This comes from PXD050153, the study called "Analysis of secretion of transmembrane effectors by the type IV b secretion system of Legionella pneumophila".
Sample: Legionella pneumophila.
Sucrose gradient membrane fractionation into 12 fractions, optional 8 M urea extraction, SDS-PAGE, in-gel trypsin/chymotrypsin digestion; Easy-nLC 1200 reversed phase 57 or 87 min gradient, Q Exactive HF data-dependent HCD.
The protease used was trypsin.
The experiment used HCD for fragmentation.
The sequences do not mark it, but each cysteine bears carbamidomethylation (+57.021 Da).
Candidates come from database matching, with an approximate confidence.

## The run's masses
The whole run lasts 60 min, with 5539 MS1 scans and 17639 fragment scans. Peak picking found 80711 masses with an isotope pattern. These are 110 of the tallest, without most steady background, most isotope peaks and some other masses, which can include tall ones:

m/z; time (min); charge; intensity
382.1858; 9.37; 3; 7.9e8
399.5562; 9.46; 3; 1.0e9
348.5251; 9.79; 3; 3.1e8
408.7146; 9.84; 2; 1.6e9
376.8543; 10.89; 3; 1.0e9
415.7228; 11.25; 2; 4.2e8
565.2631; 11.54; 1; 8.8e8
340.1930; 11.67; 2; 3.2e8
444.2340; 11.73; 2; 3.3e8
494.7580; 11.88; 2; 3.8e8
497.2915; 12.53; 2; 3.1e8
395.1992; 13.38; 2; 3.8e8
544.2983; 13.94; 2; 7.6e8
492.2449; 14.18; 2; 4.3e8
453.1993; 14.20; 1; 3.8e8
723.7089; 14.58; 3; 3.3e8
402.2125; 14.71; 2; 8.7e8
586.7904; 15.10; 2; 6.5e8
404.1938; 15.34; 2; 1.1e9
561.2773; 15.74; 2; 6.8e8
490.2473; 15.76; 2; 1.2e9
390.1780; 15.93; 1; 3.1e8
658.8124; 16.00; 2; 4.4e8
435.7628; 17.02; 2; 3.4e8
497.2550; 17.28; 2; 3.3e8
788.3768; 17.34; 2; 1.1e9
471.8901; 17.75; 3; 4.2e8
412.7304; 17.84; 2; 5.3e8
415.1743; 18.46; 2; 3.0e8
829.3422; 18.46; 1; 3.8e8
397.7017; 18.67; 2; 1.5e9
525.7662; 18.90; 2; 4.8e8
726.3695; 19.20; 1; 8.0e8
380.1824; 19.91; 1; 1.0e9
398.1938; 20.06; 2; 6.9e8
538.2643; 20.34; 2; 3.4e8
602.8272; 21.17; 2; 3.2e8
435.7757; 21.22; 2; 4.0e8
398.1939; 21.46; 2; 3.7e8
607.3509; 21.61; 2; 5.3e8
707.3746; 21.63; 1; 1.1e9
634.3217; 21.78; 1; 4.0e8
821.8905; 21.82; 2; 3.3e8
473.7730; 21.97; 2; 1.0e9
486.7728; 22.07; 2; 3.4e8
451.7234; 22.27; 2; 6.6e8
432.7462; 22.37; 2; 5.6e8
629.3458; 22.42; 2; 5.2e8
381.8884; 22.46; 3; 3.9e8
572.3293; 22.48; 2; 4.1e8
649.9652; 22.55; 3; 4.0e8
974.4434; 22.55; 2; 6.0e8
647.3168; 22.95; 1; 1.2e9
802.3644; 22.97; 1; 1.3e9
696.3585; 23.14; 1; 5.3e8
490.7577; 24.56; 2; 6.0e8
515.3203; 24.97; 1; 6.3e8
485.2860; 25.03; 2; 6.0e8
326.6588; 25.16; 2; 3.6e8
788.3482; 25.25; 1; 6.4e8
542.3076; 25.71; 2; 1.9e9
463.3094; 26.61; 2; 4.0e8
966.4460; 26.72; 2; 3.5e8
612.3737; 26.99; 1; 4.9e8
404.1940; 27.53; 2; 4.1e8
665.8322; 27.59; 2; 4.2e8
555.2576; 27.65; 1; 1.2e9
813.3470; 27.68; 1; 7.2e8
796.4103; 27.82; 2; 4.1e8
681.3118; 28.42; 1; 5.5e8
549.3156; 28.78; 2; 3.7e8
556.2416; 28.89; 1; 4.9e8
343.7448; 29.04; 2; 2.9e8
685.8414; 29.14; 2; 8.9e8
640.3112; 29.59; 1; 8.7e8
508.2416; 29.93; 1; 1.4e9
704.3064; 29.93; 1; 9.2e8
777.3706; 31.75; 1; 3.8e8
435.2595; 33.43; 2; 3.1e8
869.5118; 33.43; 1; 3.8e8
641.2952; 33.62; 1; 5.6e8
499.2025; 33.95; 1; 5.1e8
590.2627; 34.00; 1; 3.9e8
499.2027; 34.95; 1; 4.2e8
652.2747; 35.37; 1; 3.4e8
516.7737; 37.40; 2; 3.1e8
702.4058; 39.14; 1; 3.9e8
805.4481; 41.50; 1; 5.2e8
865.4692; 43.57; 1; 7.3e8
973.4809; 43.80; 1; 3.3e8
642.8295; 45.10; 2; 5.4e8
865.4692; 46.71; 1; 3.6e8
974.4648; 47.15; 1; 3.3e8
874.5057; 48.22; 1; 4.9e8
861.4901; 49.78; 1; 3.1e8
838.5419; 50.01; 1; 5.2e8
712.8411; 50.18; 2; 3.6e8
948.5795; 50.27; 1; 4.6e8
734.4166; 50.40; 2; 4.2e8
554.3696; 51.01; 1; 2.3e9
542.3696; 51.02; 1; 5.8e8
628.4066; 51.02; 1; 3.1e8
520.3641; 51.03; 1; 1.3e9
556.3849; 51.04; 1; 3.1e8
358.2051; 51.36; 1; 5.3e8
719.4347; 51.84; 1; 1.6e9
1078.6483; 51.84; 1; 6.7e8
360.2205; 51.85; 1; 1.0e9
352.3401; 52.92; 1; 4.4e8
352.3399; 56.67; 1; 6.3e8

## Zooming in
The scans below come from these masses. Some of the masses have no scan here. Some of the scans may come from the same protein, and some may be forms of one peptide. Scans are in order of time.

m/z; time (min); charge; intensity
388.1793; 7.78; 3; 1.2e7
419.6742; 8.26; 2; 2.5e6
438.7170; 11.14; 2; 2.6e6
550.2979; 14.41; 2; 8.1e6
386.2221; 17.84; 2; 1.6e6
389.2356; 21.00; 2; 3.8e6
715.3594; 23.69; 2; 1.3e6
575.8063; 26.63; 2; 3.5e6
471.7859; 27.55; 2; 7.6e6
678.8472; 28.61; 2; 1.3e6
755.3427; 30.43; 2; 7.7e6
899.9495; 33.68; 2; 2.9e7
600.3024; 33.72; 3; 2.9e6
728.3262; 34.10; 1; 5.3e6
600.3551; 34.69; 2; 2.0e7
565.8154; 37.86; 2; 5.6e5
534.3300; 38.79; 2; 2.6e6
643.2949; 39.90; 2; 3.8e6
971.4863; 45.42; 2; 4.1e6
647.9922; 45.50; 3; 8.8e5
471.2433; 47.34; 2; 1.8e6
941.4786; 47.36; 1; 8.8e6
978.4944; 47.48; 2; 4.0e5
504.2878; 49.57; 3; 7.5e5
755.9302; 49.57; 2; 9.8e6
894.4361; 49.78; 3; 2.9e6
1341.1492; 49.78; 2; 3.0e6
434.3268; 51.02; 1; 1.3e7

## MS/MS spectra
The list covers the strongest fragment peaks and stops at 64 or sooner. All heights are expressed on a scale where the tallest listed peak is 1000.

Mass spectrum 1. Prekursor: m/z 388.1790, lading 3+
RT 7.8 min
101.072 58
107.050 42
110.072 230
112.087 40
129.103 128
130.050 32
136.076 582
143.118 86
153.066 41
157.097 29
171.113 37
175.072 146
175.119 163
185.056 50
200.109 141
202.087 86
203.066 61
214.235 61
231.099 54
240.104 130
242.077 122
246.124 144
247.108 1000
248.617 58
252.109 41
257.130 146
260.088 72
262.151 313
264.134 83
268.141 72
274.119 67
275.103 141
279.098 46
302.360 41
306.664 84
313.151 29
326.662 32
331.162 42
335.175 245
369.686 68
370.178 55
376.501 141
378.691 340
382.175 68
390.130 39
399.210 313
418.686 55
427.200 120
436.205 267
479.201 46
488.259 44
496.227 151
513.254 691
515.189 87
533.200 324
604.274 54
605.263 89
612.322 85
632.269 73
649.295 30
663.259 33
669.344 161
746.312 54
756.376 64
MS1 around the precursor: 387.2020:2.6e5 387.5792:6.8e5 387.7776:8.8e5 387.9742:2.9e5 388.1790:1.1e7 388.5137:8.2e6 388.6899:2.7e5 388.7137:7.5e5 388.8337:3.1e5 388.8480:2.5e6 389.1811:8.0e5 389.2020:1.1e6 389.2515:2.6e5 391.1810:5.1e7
Peaks accounted for: 175.119 y1 +R, 262.151 y2 +S, 399.210 y3 +H, 200.109 y3^2+, 513.254 y4 +N, 257.130 y4^2+, 612.322 y5 +V, 306.664 y5^2+, 669.344 y6 +G, 335.175 y6^2+, 756.376 y7 +S, 378.691 y7^2+, 436.205 y8^2+ +D, 496.227 y4-NH3, 248.617 y4-NH3^2+, 326.662 y6-NH3^2+, 369.686 y7-H2O^2+, 370.178 y7-NH3^2+, 427.200 y8-H2O^2+, 274.119 b2-H2O, 275.103 b2-NH3, 390.130 b3-NH3, 533.200 b5-H2O, 632.269 b6-H2O, 746.312 b7-H2O, 101.072 a1, 264.134 a2, 382.175 p-H2O^3+, 129.103 GV-CO internal, 157.097 GV internal, 175.072 DS-CO internal, 185.056 DS-H2O internal, 203.066 DS internal, 242.077 DSG-H2O internal, 252.109 NH internal, 260.088 DSG internal, 279.098 YD internal, 110.072 immonium H, 112.087 immonium R-NH3, 136.076 immonium Y
First choice: QYDSGVNHSR (0.99)

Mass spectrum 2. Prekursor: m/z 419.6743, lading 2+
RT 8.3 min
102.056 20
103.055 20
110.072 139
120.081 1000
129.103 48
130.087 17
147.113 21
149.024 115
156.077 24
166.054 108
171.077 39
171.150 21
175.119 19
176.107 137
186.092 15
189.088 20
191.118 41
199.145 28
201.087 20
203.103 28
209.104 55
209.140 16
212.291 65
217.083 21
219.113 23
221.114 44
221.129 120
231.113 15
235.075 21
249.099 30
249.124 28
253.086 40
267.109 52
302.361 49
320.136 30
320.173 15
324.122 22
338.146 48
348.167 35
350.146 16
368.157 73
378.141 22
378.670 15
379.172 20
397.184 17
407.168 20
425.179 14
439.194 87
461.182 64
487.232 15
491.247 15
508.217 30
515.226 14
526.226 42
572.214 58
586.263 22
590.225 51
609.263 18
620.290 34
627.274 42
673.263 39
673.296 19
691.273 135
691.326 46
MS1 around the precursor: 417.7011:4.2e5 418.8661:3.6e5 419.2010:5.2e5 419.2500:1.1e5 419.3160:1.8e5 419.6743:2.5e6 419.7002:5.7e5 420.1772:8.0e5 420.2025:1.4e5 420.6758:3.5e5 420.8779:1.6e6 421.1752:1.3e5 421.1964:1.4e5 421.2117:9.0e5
Peaks accounted for: 166.054 y1 +M[+15.9949], 253.086 y2 +S, 324.122 y3 +A, 461.182 y4 +H, 590.225 y5 +E, 691.273 y6 +T, 249.124 b2 +FT, 515.226 b4 +EH, 586.263 b5 +A, 673.296 b6 +S, 189.088 y2-CH4SO, 235.075 y2-H2O, 397.184 y4-CH4SO, 526.226 y5-CH4SO, 572.214 y5-H2O, 627.274 y6-CH4SO, 673.263 y6-H2O, 231.113 b2-H2O, 221.129 a2, 487.232 a4, 209.104 HA internal, 249.099 EH-H2O internal, 267.109 EH internal, 320.136 EHA-H2O internal, 338.146 EHA internal, 350.146 TEH-H2O internal, 368.157 TEH internal, 425.179 EHAS internal, 439.194 TEHA internal, 102.056 immonium E, 110.072 immonium H, 120.081 immonium F
First choice: FTEHASM[+15.9949] (0.99)

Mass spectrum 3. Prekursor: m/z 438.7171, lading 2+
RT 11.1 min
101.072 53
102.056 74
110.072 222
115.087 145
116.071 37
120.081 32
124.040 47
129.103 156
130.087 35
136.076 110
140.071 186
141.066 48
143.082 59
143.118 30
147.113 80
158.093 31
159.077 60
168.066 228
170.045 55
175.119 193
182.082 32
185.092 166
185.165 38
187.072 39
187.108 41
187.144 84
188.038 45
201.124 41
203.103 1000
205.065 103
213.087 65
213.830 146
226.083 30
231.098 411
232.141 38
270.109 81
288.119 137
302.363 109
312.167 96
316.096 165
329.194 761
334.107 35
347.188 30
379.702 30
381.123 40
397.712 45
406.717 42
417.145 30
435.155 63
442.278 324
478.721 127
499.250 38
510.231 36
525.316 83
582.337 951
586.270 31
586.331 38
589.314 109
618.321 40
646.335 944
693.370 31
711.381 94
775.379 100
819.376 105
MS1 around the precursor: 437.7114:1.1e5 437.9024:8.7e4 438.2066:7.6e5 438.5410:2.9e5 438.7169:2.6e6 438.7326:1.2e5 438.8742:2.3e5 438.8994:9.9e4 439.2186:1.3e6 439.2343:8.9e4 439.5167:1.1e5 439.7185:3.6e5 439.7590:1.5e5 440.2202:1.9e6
Peaks accounted for: 175.119 y1 +R, 232.141 y2 +G, 329.194 y3 +P, 442.278 y4 +L, 589.314 y5 +M[+15.9949], 646.335 y6 +G, 775.379 y7 +E, 231.098 b2 +TE, 288.119 b3 +G, 435.155 b4 +M[+15.9949], 158.093 y1-NH3, 312.167 y3-NH3, 525.316 y5-CH4SO, 582.337 y6-CH4SO, 711.381 y7-CH4SO, 213.087 b2-H2O, 270.109 b3-H2O, 417.145 b4-H2O, 203.103 a2, 406.717 p-CH4SO^2+, 159.077 EG-CO internal, 187.072 EG internal, 205.065 GM[+15.9949] internal, 316.096 EGM[+15.9949]-H2O internal, 334.107 EGM[+15.9949] internal, 102.056 immonium E
First choice: TEGM[+15.9949]LPGR (0.99)

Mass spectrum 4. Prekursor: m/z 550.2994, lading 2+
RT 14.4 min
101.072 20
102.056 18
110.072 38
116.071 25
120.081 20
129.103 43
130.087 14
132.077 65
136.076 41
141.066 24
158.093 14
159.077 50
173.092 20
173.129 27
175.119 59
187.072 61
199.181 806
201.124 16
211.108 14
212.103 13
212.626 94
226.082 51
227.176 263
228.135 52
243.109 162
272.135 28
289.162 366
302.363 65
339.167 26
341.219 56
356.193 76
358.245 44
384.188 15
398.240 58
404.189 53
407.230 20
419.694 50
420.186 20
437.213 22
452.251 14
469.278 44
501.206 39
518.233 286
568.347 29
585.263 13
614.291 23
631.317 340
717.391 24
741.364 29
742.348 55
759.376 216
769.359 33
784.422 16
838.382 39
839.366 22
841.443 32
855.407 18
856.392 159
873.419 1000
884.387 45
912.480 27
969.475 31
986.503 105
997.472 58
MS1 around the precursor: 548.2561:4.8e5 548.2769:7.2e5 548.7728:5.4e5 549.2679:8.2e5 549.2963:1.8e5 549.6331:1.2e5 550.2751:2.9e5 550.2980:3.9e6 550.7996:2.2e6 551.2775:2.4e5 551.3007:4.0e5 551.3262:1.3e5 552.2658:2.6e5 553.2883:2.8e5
Peaks accounted for: 175.119 y1 +R, 289.162 y2 +N, 404.189 y3 +D, 518.233 y4 +N, 631.317 y5 +L, 759.376 y6 +Q, 873.419 y7 +N, 437.213 y7^2+, 986.503 y8 +I, 227.176 b2 +II, 341.219 b3 +N, 469.278 b4 +Q, 158.093 y1-NH3, 272.135 y2-NH3, 501.206 y4-NH3, 614.291 y5-NH3, 741.364 y6-H2O, 742.348 y6-NH3, 855.407 y7-H2O, 856.392 y7-NH3, 969.475 y8-NH3, 452.251 b4-NH3, 199.181 a2, 228.135 IN internal, 243.109 NQ internal, 356.193 INQ internal, 101.072 immonium Q
First choice: IINQLNDNR (0.99)

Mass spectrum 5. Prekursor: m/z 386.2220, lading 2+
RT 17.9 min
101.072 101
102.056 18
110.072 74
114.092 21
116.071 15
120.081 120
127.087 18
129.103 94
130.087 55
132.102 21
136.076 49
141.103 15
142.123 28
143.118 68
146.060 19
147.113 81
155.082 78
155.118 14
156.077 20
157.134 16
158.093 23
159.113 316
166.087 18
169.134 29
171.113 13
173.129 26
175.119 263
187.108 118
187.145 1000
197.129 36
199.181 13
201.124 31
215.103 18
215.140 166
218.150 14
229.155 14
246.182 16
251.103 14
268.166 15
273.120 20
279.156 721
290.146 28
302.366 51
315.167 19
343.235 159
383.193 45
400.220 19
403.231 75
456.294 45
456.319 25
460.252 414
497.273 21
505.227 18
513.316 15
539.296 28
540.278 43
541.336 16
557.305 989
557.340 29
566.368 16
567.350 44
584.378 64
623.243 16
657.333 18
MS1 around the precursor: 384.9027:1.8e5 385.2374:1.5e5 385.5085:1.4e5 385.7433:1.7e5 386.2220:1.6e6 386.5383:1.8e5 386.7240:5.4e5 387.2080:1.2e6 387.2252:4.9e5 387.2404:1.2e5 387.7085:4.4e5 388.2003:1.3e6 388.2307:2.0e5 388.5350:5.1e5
Peaks accounted for: 175.119 y1 +R, 290.146 y2 +D, 403.231 y3 +I, 460.252 y4 +G, 557.305 y5 +P, 279.156 y5^2+, 215.140 b2 +TL, 158.093 y1-NH3, 273.120 y2-NH3, 539.296 y5-H2O, 540.278 y5-NH3, 197.129 b2-H2O, 187.145 a2, 127.087 PG-CO internal, 143.118 GI-CO internal, 155.082 PG internal, 171.113 GI internal, 268.166 LPG internal, 383.193 PGID internal
First choice: TLPGIDR (0.90)

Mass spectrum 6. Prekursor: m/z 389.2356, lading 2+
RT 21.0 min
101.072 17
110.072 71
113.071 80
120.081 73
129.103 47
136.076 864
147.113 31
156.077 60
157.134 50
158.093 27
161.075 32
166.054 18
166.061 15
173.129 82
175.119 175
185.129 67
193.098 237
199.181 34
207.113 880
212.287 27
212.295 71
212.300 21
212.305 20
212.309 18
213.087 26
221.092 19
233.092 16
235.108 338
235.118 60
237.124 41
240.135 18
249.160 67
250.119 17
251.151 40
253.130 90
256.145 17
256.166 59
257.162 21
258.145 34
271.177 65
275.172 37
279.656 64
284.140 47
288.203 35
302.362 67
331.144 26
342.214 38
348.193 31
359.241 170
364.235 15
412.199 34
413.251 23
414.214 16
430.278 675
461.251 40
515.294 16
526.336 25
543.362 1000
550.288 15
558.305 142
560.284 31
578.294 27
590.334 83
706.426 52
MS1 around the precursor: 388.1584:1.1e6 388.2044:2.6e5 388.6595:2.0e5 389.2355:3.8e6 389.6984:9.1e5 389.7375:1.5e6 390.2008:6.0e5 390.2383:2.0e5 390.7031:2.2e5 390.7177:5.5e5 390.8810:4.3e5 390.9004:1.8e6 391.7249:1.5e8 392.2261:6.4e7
Peaks accounted for: 175.119 y1 +R, 288.203 y2 +I, 359.241 y3 +A, 430.278 y4 +A, 543.362 y5 +L, 706.426 y6 +Y, 235.108 b2 +AY, 348.193 b3 +L, 158.093 y1-NH3, 271.177 y2-NH3, 342.214 y3-NH3, 413.251 y4-NH3, 526.336 y5-NH3, 207.113 a2, 157.134 LA-CO internal, 185.129 LA internal, 256.166 LAA internal, 136.076 immonium Y
First choice: AYLAAIR (0.99)

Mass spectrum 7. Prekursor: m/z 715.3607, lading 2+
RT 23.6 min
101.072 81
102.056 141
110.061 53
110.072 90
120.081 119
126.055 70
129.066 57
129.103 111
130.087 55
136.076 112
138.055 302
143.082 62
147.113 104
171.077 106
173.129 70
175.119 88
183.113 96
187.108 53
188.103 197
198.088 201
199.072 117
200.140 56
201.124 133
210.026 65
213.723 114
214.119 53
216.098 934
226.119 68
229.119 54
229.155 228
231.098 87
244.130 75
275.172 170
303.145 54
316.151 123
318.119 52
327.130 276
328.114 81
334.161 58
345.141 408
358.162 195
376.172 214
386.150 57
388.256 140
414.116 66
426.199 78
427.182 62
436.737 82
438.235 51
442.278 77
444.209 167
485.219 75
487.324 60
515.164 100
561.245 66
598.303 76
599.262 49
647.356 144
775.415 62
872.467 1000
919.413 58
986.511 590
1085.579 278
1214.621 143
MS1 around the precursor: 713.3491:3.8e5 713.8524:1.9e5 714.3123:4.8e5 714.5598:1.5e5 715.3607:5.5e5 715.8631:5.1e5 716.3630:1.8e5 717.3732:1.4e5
Peaks accounted for: 147.113 y1 +K, 275.172 y3 +GA, 388.256 y4 +L, 487.324 y5 +V, 647.356 y6 +C, 775.415 y7 +Q, 872.467 y8 +P, 436.737 y8^2+, 986.511 y9 +N, 1085.579 y10 +V, 1214.621 y11 +E, 216.098 b2 +NT, 345.141 b3 +E, 444.209 b4 +V, 129.103 y1-H2O, 130.087 y1-NH3, 200.140 y2-H2O, 201.124 y2-NH3, 198.088 b2-H2O, 199.072 b2-NH3, 327.130 b3-H2O, 328.114 b3-NH3, 426.199 b4-H2O, 427.182 b4-NH3, 188.103 a2, 129.066 GA internal, 214.119 VN internal, 226.119 PQ internal, 229.119 EV internal, 231.098 TE internal, 386.150 PQC internal, 485.219 PQCV internal, 598.303 PQCVL internal, 101.072 immonium Q, 102.056 immonium E
First choice: NTEVNPQCVLGAK (0.99)

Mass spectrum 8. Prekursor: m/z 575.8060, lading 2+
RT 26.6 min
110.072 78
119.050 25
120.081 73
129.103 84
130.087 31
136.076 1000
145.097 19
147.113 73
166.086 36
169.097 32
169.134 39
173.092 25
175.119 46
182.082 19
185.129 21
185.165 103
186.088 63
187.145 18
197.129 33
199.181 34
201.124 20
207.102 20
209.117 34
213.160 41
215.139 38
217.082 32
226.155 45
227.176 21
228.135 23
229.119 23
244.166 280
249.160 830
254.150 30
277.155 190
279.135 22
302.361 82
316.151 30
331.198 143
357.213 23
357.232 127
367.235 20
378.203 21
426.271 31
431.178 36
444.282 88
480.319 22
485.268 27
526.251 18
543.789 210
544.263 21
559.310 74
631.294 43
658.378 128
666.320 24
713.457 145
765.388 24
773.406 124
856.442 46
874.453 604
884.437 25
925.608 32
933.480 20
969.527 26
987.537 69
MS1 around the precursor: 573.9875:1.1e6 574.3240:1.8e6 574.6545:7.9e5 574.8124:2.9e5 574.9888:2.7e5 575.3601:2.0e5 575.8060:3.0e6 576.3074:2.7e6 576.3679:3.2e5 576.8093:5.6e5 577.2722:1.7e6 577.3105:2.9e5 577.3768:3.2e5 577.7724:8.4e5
Peaks accounted for: 147.113 y1 +K, 244.166 y2 +P, 331.198 y3 +S, 444.282 y4 +L, 559.310 y5 +D, 658.378 y6 +V, 773.406 y7 +D, 874.453 y8 +T, 987.537 y9 +L, 277.155 b2 +YL, 378.203 b3 +T, 129.103 y1-H2O, 130.087 y1-NH3, 226.155 y2-H2O, 426.271 y4-H2O, 856.442 y8-H2O, 969.527 y9-H2O, 485.268 y9-H2O^2+, 249.160 a2, 187.145 LT-CO internal, 197.129 LT-H2O internal, 201.124 LS internal, 215.139 LT internal, 217.082 TD internal, 229.119 DL internal, 316.151 TDV internal, 431.178 TDVD internal, 136.076 immonium Y
First choice: YLTDVDLSPK (0.99)

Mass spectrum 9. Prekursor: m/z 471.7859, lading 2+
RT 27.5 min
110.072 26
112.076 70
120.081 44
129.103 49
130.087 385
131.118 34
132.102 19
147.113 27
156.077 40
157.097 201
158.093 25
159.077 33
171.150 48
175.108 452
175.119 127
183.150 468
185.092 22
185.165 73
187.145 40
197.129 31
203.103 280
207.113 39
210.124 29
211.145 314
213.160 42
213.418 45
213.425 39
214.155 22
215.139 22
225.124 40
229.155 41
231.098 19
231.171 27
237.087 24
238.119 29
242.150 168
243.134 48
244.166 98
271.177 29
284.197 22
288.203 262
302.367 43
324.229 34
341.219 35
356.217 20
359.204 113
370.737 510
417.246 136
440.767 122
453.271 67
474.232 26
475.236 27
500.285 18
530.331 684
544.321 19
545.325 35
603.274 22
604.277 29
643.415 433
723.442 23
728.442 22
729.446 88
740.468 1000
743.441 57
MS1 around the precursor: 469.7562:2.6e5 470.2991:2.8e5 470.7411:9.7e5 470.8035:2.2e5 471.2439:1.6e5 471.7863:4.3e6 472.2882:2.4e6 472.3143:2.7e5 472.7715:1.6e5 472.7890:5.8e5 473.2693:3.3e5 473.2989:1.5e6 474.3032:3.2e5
Peaks accounted for: 175.119 y1 +R, 288.203 y2 +I, 417.246 y3 +E, 530.331 y4 +I, 643.415 y5 +L, 740.468 y6 +P, 370.737 y6^2+, 203.103 b2 +TT, 158.093 y1-NH3, 271.177 y2-NH3, 723.442 y6-NH3, 185.092 b2-H2O, 175.108 a2, 183.150 PL-CO internal, 211.145 PL internal, 215.139 IE-CO internal, 225.124 IE-H2O internal, 243.134 IE internal, 324.229 PLI internal, 356.217 LIE internal, 453.271 PLIE internal
First choice: TTPLIEIR (0.95)

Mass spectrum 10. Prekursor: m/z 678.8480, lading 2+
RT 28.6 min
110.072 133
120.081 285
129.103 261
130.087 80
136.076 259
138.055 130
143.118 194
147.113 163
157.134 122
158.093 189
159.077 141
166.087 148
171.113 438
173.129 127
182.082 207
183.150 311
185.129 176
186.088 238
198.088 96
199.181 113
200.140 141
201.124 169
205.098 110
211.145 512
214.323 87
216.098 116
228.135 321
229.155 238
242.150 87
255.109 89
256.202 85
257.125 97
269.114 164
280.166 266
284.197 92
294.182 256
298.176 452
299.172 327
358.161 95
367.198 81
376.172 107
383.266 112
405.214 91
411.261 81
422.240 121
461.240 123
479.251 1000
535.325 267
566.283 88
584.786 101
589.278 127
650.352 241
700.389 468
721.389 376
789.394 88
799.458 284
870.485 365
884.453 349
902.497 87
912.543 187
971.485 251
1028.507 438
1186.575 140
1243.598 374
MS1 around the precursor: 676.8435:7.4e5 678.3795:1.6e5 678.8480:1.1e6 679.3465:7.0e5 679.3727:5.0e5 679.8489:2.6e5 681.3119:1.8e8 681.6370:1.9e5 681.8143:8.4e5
Peaks accounted for: 147.113 y1 +K, 294.182 y2 +F, 422.240 y3 +Q, 535.325 y4 +L, 650.352 y5 +D, 721.389 y6 +A, 884.453 y7 +Y, 971.485 y8 +S, 1028.507 y9 +G, 1186.575 y11 +GT, 1243.598 y12 +G, 171.113 b2 +IG, 228.135 b3 +G, 129.103 y1-H2O, 130.087 y1-NH3, 405.214 y3-NH3, 584.786 y11-H2O^2+, 143.118 a2, 200.140 a3, 198.088 GGT-H2O internal, 216.098 GGT internal, 120.081 immonium F, 136.076 immonium Y
First choice: IGGTGSYADLQFK (0.99)

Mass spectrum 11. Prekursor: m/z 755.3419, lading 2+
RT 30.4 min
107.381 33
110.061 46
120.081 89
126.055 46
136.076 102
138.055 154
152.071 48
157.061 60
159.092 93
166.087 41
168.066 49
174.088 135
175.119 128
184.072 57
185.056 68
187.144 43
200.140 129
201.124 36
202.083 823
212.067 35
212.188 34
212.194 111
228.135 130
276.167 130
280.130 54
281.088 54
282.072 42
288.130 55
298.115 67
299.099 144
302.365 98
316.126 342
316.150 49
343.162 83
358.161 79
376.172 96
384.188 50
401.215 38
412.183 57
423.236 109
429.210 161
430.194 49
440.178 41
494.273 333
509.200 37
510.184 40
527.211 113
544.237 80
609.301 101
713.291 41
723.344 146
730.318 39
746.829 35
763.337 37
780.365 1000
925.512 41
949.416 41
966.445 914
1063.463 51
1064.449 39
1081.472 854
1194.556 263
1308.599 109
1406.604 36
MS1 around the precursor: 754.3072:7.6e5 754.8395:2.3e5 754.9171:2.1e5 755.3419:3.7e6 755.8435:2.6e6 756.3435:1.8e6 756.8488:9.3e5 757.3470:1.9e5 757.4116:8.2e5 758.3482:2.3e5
Peaks accounted for: 175.119 y1 +R, 276.167 y2 +T, 423.236 y3 +F, 494.273 y4 +A, 609.301 y5 +D, 723.344 y6 +N, 780.365 y7 +G, 966.445 y8 +W, 1081.472 y9 +D, 1194.556 y10 +L, 1308.599 y11 +N, 202.083 b2 +NS, 316.126 b3 +N, 429.210 b4 +L, 544.237 b5 +D, 730.318 b6 +W, 763.337 y7-NH3, 949.416 y8-NH3, 1063.463 y9-H2O, 1064.449 y9-NH3, 184.072 b2-H2O, 185.056 b2-NH3, 298.115 b3-H2O, 299.099 b3-NH3, 412.183 b4-NH3, 527.211 b5-NH3, 713.291 b6-NH3, 174.088 a2, 288.130 a3, 401.215 a4, 746.829 p-NH3^2+, 200.140 NL-CO internal, 228.135 NL internal, 343.162 NLD internal, 430.194 SNLD internal, 120.081 immonium F, 159.092 immonium W
First choice: NSNLDWGNDAFTR (0.99)

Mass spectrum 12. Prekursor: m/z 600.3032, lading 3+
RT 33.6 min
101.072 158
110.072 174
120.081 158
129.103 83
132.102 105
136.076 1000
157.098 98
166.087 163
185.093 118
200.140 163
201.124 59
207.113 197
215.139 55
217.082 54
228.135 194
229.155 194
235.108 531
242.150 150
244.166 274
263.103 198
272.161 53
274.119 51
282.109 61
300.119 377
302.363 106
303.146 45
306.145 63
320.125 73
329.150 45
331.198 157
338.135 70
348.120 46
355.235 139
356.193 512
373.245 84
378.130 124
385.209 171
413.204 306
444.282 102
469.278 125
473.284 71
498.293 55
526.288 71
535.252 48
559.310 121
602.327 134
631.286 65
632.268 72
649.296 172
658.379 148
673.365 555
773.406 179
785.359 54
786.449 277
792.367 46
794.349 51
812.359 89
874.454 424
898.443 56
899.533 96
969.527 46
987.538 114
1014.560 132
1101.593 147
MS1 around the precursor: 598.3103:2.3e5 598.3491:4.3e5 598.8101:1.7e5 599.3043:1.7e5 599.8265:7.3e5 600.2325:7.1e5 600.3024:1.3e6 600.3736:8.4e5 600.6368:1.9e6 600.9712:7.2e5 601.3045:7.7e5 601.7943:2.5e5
Relative to scan 8, this peptide measures about 648.29 Da heavier. The peaks in common include that scan's y2, y3, y4, y5, y6, y7, y8 and y9.
Peaks accounted for: 244.166 y2 +PK, 331.198 y3 +S, 444.282 y4 +L, 559.310 y5 +D, 658.379 y6 +V, 773.406 y7 +D, 874.454 y8 +T, 987.538 y9 +L, 235.108 b2 +YA, 306.145 b3 +A, 535.252 b5 +TQ, 649.296 b6 +N, 812.359 b7 +Y, 129.103 y1-H2O, 157.098 y3-H2O^2+, 969.527 y9-H2O, 631.286 b6-H2O, 632.268 b6-NH3, 794.349 b7-H2O, 207.113 a2, 413.204 DLSP internal, 101.072 immonium Q, 136.076 immonium Y
First choice: YAATQNYLTDVDLSPK (0.99)

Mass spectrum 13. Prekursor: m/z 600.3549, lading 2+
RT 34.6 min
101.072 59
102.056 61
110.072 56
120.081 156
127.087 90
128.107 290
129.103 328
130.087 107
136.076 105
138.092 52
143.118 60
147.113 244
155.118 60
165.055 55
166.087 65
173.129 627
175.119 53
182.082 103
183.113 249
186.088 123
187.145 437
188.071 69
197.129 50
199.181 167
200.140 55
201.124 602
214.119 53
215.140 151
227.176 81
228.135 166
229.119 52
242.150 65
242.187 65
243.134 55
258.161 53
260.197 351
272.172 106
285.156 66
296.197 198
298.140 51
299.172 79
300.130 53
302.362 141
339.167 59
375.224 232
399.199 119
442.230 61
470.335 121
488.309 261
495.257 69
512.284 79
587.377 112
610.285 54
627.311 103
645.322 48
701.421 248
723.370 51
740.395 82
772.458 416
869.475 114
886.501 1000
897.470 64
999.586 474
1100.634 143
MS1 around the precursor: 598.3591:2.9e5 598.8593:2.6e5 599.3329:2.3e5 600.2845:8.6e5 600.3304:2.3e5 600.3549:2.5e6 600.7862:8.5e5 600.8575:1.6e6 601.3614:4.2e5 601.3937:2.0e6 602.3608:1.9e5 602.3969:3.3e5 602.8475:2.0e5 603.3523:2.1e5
Peaks accounted for: 147.113 y1 +K, 260.197 y2 +L, 375.224 y3 +D, 488.309 y4 +L, 587.377 y5 +V, 701.421 y6 +N, 772.458 y7 +A, 886.501 y8 +N, 999.586 y9 +I, 1100.634 y10 +T, 201.124 b2 +VT, 129.103 y1-H2O, 130.087 y1-NH3, 242.187 y2-H2O, 869.475 y8-NH3, 183.113 b2-H2O, 296.197 b3-H2O, 173.129 a2, 186.088 NA internal, 187.145 TI-CO internal, 197.129 TI-H2O internal, 200.140 IN-CO internal, 214.119 NV internal, 215.140 TI internal, 228.135 IN internal, 229.119 LD internal, 285.156 ANV internal, 299.172 INA internal, 300.130 NAN internal, 399.199 NANV internal, 442.230 NVLD internal
First choice: VTINANVLDLK (0.99)

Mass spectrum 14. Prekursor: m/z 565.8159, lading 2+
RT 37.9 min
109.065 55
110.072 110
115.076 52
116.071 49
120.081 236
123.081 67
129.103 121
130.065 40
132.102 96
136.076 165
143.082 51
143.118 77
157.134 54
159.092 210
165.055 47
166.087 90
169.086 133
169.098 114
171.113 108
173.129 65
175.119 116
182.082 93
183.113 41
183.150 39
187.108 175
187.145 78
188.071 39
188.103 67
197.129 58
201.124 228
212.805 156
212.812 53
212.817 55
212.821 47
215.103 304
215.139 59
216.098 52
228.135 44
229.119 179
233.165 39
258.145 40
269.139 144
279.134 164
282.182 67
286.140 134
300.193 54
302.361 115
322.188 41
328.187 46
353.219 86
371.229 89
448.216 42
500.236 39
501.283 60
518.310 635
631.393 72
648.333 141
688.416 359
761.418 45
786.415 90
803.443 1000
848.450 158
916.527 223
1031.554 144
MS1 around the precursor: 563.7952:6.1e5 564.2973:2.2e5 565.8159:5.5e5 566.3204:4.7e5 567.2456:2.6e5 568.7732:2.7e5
Peaks accounted for: 175.119 y1 +R, 322.188 y2 +F, 518.310 y4 +PV, 631.393 y5 +I, 688.416 y6 +G, 803.443 y7 +N[+0.9840], 916.527 y8 +I, 1031.554 y9 +D, 215.103 b2 +VD, 328.187 b3 +I, 500.236 b5 +N[+0.9840]G, 501.283 y4-NH3, 786.415 y7-NH3, 187.108 a2, 300.193 a3, 143.118 GI-CO internal, 171.113 GI internal, 197.129 PV internal, 201.124 DI-CO internal, 229.119 DI internal, 286.140 IN[+0.9840]G internal, 120.081 immonium F
First choice: VDIN[+0.9840]GIPVFR (0.99)

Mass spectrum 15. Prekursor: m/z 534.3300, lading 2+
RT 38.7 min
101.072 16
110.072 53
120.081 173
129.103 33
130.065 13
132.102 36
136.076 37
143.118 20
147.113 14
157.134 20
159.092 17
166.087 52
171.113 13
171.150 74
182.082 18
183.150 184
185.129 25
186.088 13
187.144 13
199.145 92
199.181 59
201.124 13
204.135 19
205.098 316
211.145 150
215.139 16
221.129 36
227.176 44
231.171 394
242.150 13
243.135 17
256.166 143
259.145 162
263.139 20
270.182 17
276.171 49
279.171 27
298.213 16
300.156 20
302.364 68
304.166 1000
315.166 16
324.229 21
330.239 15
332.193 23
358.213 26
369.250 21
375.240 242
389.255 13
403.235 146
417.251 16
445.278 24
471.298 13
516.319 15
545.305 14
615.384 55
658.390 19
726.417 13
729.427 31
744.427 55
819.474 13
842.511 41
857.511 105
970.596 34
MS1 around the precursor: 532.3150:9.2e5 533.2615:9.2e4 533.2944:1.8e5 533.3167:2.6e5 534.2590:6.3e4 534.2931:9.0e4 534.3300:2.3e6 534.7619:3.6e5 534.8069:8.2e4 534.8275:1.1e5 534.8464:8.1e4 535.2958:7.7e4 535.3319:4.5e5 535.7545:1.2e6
Peaks accounted for: 147.113 y1 +K, 204.135 y2 +G, 332.193 y3 +Q, 445.278 y4 +L, 615.384 y6 +GL, 744.427 y7 +E, 857.511 y8 +L, 970.596 y9 +L, 211.145 b2 +PL, 324.229 b3 +L, 129.103 y1-H2O, 315.166 y3-NH3, 726.417 y7-H2O, 183.150 a2, 101.072 immonium Q
First choice: PLLEGLLQGK (0.98)

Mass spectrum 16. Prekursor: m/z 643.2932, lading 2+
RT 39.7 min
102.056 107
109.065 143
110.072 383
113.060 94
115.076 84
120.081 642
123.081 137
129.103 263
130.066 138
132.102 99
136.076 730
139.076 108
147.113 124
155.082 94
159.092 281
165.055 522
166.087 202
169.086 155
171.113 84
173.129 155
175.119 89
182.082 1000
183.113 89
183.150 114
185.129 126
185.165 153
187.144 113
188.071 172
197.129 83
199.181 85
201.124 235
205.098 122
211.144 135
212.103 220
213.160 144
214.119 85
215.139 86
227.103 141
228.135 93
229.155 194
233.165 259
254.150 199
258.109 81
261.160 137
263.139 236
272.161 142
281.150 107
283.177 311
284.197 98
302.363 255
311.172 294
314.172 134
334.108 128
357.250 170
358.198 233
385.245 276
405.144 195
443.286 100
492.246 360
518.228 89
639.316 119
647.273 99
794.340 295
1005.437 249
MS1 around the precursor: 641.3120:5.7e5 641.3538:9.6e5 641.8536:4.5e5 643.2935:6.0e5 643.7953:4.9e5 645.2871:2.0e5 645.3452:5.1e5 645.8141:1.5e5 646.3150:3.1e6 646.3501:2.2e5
Peaks accounted for: -
First choice: unidentified

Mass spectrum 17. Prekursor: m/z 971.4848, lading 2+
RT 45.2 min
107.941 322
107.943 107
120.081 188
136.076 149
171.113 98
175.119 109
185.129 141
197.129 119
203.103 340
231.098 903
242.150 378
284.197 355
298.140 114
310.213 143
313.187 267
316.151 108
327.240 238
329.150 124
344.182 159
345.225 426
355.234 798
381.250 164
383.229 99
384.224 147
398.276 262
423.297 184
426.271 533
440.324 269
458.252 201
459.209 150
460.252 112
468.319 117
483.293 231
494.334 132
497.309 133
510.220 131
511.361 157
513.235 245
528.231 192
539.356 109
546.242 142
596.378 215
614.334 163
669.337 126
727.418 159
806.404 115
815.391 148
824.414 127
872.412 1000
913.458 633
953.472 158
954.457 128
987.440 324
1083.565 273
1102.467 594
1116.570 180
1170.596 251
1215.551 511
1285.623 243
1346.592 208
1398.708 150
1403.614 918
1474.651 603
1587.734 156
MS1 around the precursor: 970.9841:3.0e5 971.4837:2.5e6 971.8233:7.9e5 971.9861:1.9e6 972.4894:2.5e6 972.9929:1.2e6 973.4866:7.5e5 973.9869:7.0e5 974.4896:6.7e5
Peaks accounted for: 175.119 y1 +R, 345.225 y3 +GL, 460.252 y4 +D, 815.391 y7 +PEE, 872.412 y8 +G, 987.440 y9 +D, 1102.467 y10 +D, 1215.551 y11 +I, 1346.592 y12 +M, 1403.614 y13 +G, 1474.651 y14 +A, 1587.734 y15 +L, 171.113 b2 +LG, 284.197 b3 +I, 355.234 b4 +A, 468.319 b5 +L, 539.356 b6 +A, 596.378 b7 +G, 727.418 b8 +M, 327.240 a4, 440.324 a5, 511.361 a6, 185.129 IA internal, 242.150 GIA internal, 313.187 ALAG internal
First choice: LGIALAGMIDDGPEEDGLR (0.99)

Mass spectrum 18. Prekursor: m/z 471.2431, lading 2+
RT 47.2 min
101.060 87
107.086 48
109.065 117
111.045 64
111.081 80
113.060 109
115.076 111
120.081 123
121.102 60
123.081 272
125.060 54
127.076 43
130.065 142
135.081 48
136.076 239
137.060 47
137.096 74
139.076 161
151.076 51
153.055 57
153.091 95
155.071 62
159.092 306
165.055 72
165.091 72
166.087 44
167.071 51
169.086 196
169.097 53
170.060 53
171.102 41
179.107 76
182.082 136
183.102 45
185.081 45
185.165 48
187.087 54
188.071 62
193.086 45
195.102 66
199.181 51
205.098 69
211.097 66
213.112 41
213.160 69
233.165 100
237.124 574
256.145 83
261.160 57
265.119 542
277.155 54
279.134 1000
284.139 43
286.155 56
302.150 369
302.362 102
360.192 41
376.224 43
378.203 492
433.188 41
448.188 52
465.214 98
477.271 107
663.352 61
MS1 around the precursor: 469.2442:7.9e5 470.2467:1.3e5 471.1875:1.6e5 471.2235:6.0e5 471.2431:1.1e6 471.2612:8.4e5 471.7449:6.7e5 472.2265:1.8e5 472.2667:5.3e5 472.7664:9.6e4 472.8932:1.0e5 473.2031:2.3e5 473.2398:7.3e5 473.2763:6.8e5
Peaks accounted for: 182.082 y1 +Y, 279.134 y2 +P, 465.214 y3 +W, 265.119 b2 +TY, 378.203 b3 +I, 477.271 b4 +V, 663.352 b5 +W, 360.192 b3-H2O, 237.124 a2, 185.165 IV-CO internal, 213.160 IV internal, 256.145 WP-CO internal, 277.155 YI internal, 284.139 WP internal, 286.155 VW internal, 376.224 YIV internal, 136.076 immonium Y, 159.092 immonium W
First choice: TYIVWPY (0.95)

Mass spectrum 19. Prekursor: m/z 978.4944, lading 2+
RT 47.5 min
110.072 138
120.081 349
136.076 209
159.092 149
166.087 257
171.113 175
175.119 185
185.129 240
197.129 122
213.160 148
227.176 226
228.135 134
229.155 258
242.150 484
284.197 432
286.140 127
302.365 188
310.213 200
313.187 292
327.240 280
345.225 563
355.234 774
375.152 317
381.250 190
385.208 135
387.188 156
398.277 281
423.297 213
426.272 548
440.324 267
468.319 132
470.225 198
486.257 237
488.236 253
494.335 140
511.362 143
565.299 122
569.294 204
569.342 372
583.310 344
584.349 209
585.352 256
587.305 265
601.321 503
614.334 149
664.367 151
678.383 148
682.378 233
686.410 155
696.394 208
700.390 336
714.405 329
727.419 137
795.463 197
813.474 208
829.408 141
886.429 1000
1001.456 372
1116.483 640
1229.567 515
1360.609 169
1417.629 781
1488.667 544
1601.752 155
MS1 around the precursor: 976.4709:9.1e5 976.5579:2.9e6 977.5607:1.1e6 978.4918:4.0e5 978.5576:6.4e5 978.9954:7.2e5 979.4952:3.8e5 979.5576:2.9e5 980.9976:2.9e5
Peaks accounted for: 175.119 y1 +R, 345.225 y3 +GL, 829.408 y7, 886.429 y8 +G, 1001.456 y9 +D, 1116.483 y10 +D, 1229.567 y11 +I, 1360.609 y12 +M, 1417.629 y13 +G, 1488.667 y14 +A, 1601.752 y15 +L, 171.113 b2 +LG, 284.197 b3 +I, 355.234 b4 +A, 468.319 b5 +L, 727.419 b8 +AGM, 327.240 a4, 440.324 a5, 242.150 GIA internal, 286.140 DGL internal, 313.187 ALAG internal
First choice: LGIALAGMIDDGPEE[+14.0157]DGLR (0.40) or LGIALAGMIDDGPE[+14.0157]EDGLR (0.40) or LGIALAGMIDDGPEED[+14.0157]GLR (0.05)

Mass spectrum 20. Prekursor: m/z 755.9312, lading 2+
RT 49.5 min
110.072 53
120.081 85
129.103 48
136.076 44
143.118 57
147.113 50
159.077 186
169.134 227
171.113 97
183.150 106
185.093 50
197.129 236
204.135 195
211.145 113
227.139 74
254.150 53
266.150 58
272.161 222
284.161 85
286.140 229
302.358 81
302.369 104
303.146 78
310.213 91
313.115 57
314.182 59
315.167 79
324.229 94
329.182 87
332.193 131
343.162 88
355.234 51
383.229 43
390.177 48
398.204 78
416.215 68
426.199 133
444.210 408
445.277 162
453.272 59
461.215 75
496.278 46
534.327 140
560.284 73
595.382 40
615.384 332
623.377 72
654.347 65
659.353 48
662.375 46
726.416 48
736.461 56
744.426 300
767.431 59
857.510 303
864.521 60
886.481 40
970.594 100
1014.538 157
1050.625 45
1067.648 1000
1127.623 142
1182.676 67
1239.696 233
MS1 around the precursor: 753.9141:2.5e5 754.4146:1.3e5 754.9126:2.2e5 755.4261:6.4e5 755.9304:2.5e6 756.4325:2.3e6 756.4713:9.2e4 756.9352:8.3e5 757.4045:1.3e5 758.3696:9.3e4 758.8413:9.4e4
Compared with scan 15, this peptide measures about 443.20 Da heavier. Shared peaks include that scan's y1, y2, y3, y4, y6, y7, y8 and y9. Shifted by that mass: scan 15's b2 to 654.347 (b7 here), b3 to 767.431 (b8 here).
Peaks accounted for: 147.113 y1 +K, 204.135 y2 +G, 332.193 y3 +Q, 445.277 y4 +L, 615.384 y6 +GL, 744.426 y7 +E, 857.510 y8 +L, 970.594 y9 +L, 1067.648 y10 +P, 534.327 y10^2+, 1182.676 y11 +D, 1239.696 y12 +G, 159.077 b2 +TG, 272.161 b3 +L, 329.182 b4 +G, 444.210 b5 +D, 654.347 b7 +PL, 767.431 b8 +L, 129.103 y1-H2O, 314.182 y3-H2O, 315.167 y3-NH3, 726.416 y7-H2O, 1050.625 y10-NH3, 254.150 b3-H2O, 426.199 b5-H2O, 416.215 a5, 143.118 GL-CO internal, 171.113 GL internal, 183.150 PL-CO internal, 211.145 PL internal, 286.140 LGD internal, 324.229 PLL internal, 343.162 GLGD internal, 355.234 LLQ internal, 453.272 PLLE internal, 623.377 PLLEGL internal
First choice: TGLGDPLLEGLLQGK (0.99)

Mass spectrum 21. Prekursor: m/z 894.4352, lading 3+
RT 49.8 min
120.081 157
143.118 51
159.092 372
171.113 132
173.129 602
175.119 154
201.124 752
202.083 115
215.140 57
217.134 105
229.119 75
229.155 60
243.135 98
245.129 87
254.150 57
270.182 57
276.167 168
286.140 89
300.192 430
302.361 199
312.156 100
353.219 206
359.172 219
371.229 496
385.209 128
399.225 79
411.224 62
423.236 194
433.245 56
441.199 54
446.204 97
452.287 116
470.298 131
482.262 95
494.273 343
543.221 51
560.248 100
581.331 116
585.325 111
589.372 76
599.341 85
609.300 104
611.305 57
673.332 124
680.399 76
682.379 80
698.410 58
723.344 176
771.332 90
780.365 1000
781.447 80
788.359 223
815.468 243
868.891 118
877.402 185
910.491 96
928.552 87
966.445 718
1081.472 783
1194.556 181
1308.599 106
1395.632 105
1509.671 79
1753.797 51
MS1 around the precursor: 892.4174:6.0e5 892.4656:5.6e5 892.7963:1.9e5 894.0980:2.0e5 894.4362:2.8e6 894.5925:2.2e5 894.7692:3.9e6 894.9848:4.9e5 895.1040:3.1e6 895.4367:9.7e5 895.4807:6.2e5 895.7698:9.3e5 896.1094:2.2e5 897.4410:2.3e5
Compared with scan 11, the neutral mass is about 1171.61 Da heavier. Recurring here: scan 11's y4, y5, y6, y7, y8, y9, y10 and y11.
Peaks accounted for: 175.119 y1 +R, 276.167 y2 +T, 423.236 y3 +F, 494.273 y4 +A, 609.300 y5 +D, 723.344 y6 +N, 780.365 y7 +G, 966.445 y8 +W, 1081.472 y9 +D, 1194.556 y10 +L, 1308.599 y11 +N, 1395.632 y12 +S, 1509.671 y13 +N, 1753.797 y15 +PF, 877.402 y15^2+, 201.124 b2 +TV, 300.192 b3 +V, 371.229 b4 +A, 470.298 b5 +V, 585.325 b6 +D, 698.410 b7 +L, 868.891 y15-NH3^2+, 353.219 b4-H2O, 452.287 b5-H2O, 680.399 b7-H2O, 781.447 b8-H2O, 910.491 b9-H2O, 173.129 a2, 143.118 VA-CO internal, 171.113 VA internal, 202.083 NS internal, 215.140 LT internal, 217.134 PF-CO internal, 229.119 DL internal, 245.129 PF internal, 270.182 VVA internal, 286.140 AVD internal, 359.172 PFN internal, 385.209 VAVD internal, 399.225 AVDL internal, 446.204 PFNS internal, 560.248 PFNSN internal, 673.332 PFNSNL internal, 120.081 immonium F, 159.092 immonium W
First choice: TVVAVDLTEPFNSNLDWGNDAFTR (0.99)

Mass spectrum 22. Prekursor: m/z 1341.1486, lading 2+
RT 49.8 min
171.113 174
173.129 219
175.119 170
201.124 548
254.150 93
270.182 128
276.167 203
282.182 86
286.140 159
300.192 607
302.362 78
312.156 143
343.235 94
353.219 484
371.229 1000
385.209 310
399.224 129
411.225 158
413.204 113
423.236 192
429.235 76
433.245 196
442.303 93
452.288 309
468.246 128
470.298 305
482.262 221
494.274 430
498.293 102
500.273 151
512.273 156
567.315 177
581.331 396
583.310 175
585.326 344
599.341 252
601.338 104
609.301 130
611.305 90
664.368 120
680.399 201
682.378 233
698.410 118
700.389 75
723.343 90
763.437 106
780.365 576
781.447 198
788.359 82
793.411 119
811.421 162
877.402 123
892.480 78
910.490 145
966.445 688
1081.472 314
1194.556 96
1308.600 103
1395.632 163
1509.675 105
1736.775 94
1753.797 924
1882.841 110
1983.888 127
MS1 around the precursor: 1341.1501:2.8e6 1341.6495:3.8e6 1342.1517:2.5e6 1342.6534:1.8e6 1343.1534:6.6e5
Same neutral mass as scan 21, at another charge and at about the same time. Recurring here: scan 21's y8, y9, y10, y11, y12, y13, y15 and y15^2+.
Peaks accounted for: 175.119 y1 +R, 276.167 y2 +T, 423.236 y3 +F, 494.274 y4 +A, 609.301 y5 +D, 723.343 y6 +N, 780.365 y7 +G, 966.445 y8 +W, 1081.472 y9 +D, 1194.556 y10 +L, 1308.600 y11 +N, 1395.632 y12 +S, 1509.675 y13 +N, 1753.797 y15 +PF, 877.402 y15^2+, 1882.841 y16 +E, 1983.888 y17 +T, 201.124 b2 +TV, 300.192 b3 +V, 371.229 b4 +A, 470.298 b5 +V, 585.326 b6 +D, 698.410 b7 +L, 1736.775 y15-NH3, 282.182 b3-H2O, 353.219 b4-H2O, 452.288 b5-H2O, 567.315 b6-H2O, 680.399 b7-H2O, 781.447 b8-H2O, 910.490 b9-H2O, 173.129 a2, 343.235 a4, 442.303 a5, 171.113 VA internal, 270.182 VVA internal, 286.140 AVD internal, 385.209 VAVD internal, 399.224 AVDL internal, 429.235 VDLT internal
First choice: TVVAVDLTEPFNSNLDWGNDAFTR (0.99)

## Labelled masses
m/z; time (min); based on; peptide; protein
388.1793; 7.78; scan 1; QYDSGVNHSR; Outer membrane protein (A0A378KCP8)
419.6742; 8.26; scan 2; FTEHASM[+15.9949]; Outer membrane protein (A0A378KCP8)
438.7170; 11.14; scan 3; TEGM[+15.9949]LPGR; potA
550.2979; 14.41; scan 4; IINQLNDNR; Acyltransferase (A0A378K7R8)
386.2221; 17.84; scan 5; TLPGIDR; -
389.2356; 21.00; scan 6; AYLAAIR; Outer membrane protein (A0A378KCP8)
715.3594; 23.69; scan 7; NTEVNPQCVLGAK; Acyltransferase (A0A378K7R8)
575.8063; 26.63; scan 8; YLTDVDLSPK; Outer membrane protein (A0A378KCP8)
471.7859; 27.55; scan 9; TTPLIEIR; potA
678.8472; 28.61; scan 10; IGGTGSYADLQFK; Outer membrane protein (A0A378KCP8)
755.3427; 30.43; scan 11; NSNLDWGNDAFTR; Outer membrane protein (A0A378KCP8)
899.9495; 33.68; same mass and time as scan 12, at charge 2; YAATQNYLTDVDLSPK; Outer membrane protein (A0A378KCP8)
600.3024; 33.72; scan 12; YAATQNYLTDVDLSPK; Outer membrane protein (A0A378KCP8)
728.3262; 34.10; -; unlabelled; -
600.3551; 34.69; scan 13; VTINANVLDLK; Outer membrane protein (A0A378KCP8)
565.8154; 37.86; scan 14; VDIN[+0.9840]GIPVFR; Acyltransferase (A0A378K7R8)
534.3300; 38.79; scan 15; PLLEGLLQGK; CPBP family intramembrane metalloprotease (A0AAN5PGF9)
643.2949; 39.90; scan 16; unlabelled; -
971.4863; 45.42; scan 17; LGIALAGMIDDGPEEDGLR; Outer membrane protein (A0A378KCP8)
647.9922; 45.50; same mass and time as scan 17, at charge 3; LGIALAGMIDDGPEEDGLR; Outer membrane protein (A0A378KCP8)
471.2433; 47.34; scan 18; TYIVWPY; Outer membrane protein (A0A378KCP8)
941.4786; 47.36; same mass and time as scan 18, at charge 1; TYIVWPY; Outer membrane protein (A0A378KCP8)
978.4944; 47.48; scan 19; LGIALAGMIDDGPEE[+14.0157]DGLR (site uncertain); Outer membrane protein (A0A378KCP8)
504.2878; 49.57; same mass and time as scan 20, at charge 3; TGLGDPLLEGLLQGK; CPBP family intramembrane metalloprotease (A0AAN5PGF9)
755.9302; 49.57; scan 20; TGLGDPLLEGLLQGK; CPBP family intramembrane metalloprotease (A0AAN5PGF9)
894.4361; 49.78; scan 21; TVVAVDLTEPFNSNLDWGNDAFTR; Outer membrane protein (A0A378KCP8)
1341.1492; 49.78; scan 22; TVVAVDLTEPFNSNLDWGNDAFTR; Outer membrane protein (A0A378KCP8)
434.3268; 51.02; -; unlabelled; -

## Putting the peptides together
- Scans 1, 2, 6, 8, 10, 11, 12, 13, 17, 18, 19, 21 and 22: 11 peptides of Outer membrane protein (JBK99_12835, A0A378KCP8). These scans cover residues 45-57, 67-83, 94-133, 287-293, 300-318, 338-344 and 375-385 of its 390 residues.
- Scans 3 and 9: 2 peptides of Spermidine/putrescine import ATP-binding protein PotA (potA, Q5ZWE4). These scans cover residues 2-9 and 297-304 of its 364 residues.
- Scans 4, 7 and 14: 3 peptides of Acyltransferase (oatA_1, A0A378K7R8). These scans cover residues 404-416, 511-519 and 621-630 of its 657 residues.
- Scans 15 and 20: 2 peptides of CPBP family intramembrane metalloprotease (JBJ86_00445, A0AAN5PGF9). These scans cover residues 68-82 of its 249 residues.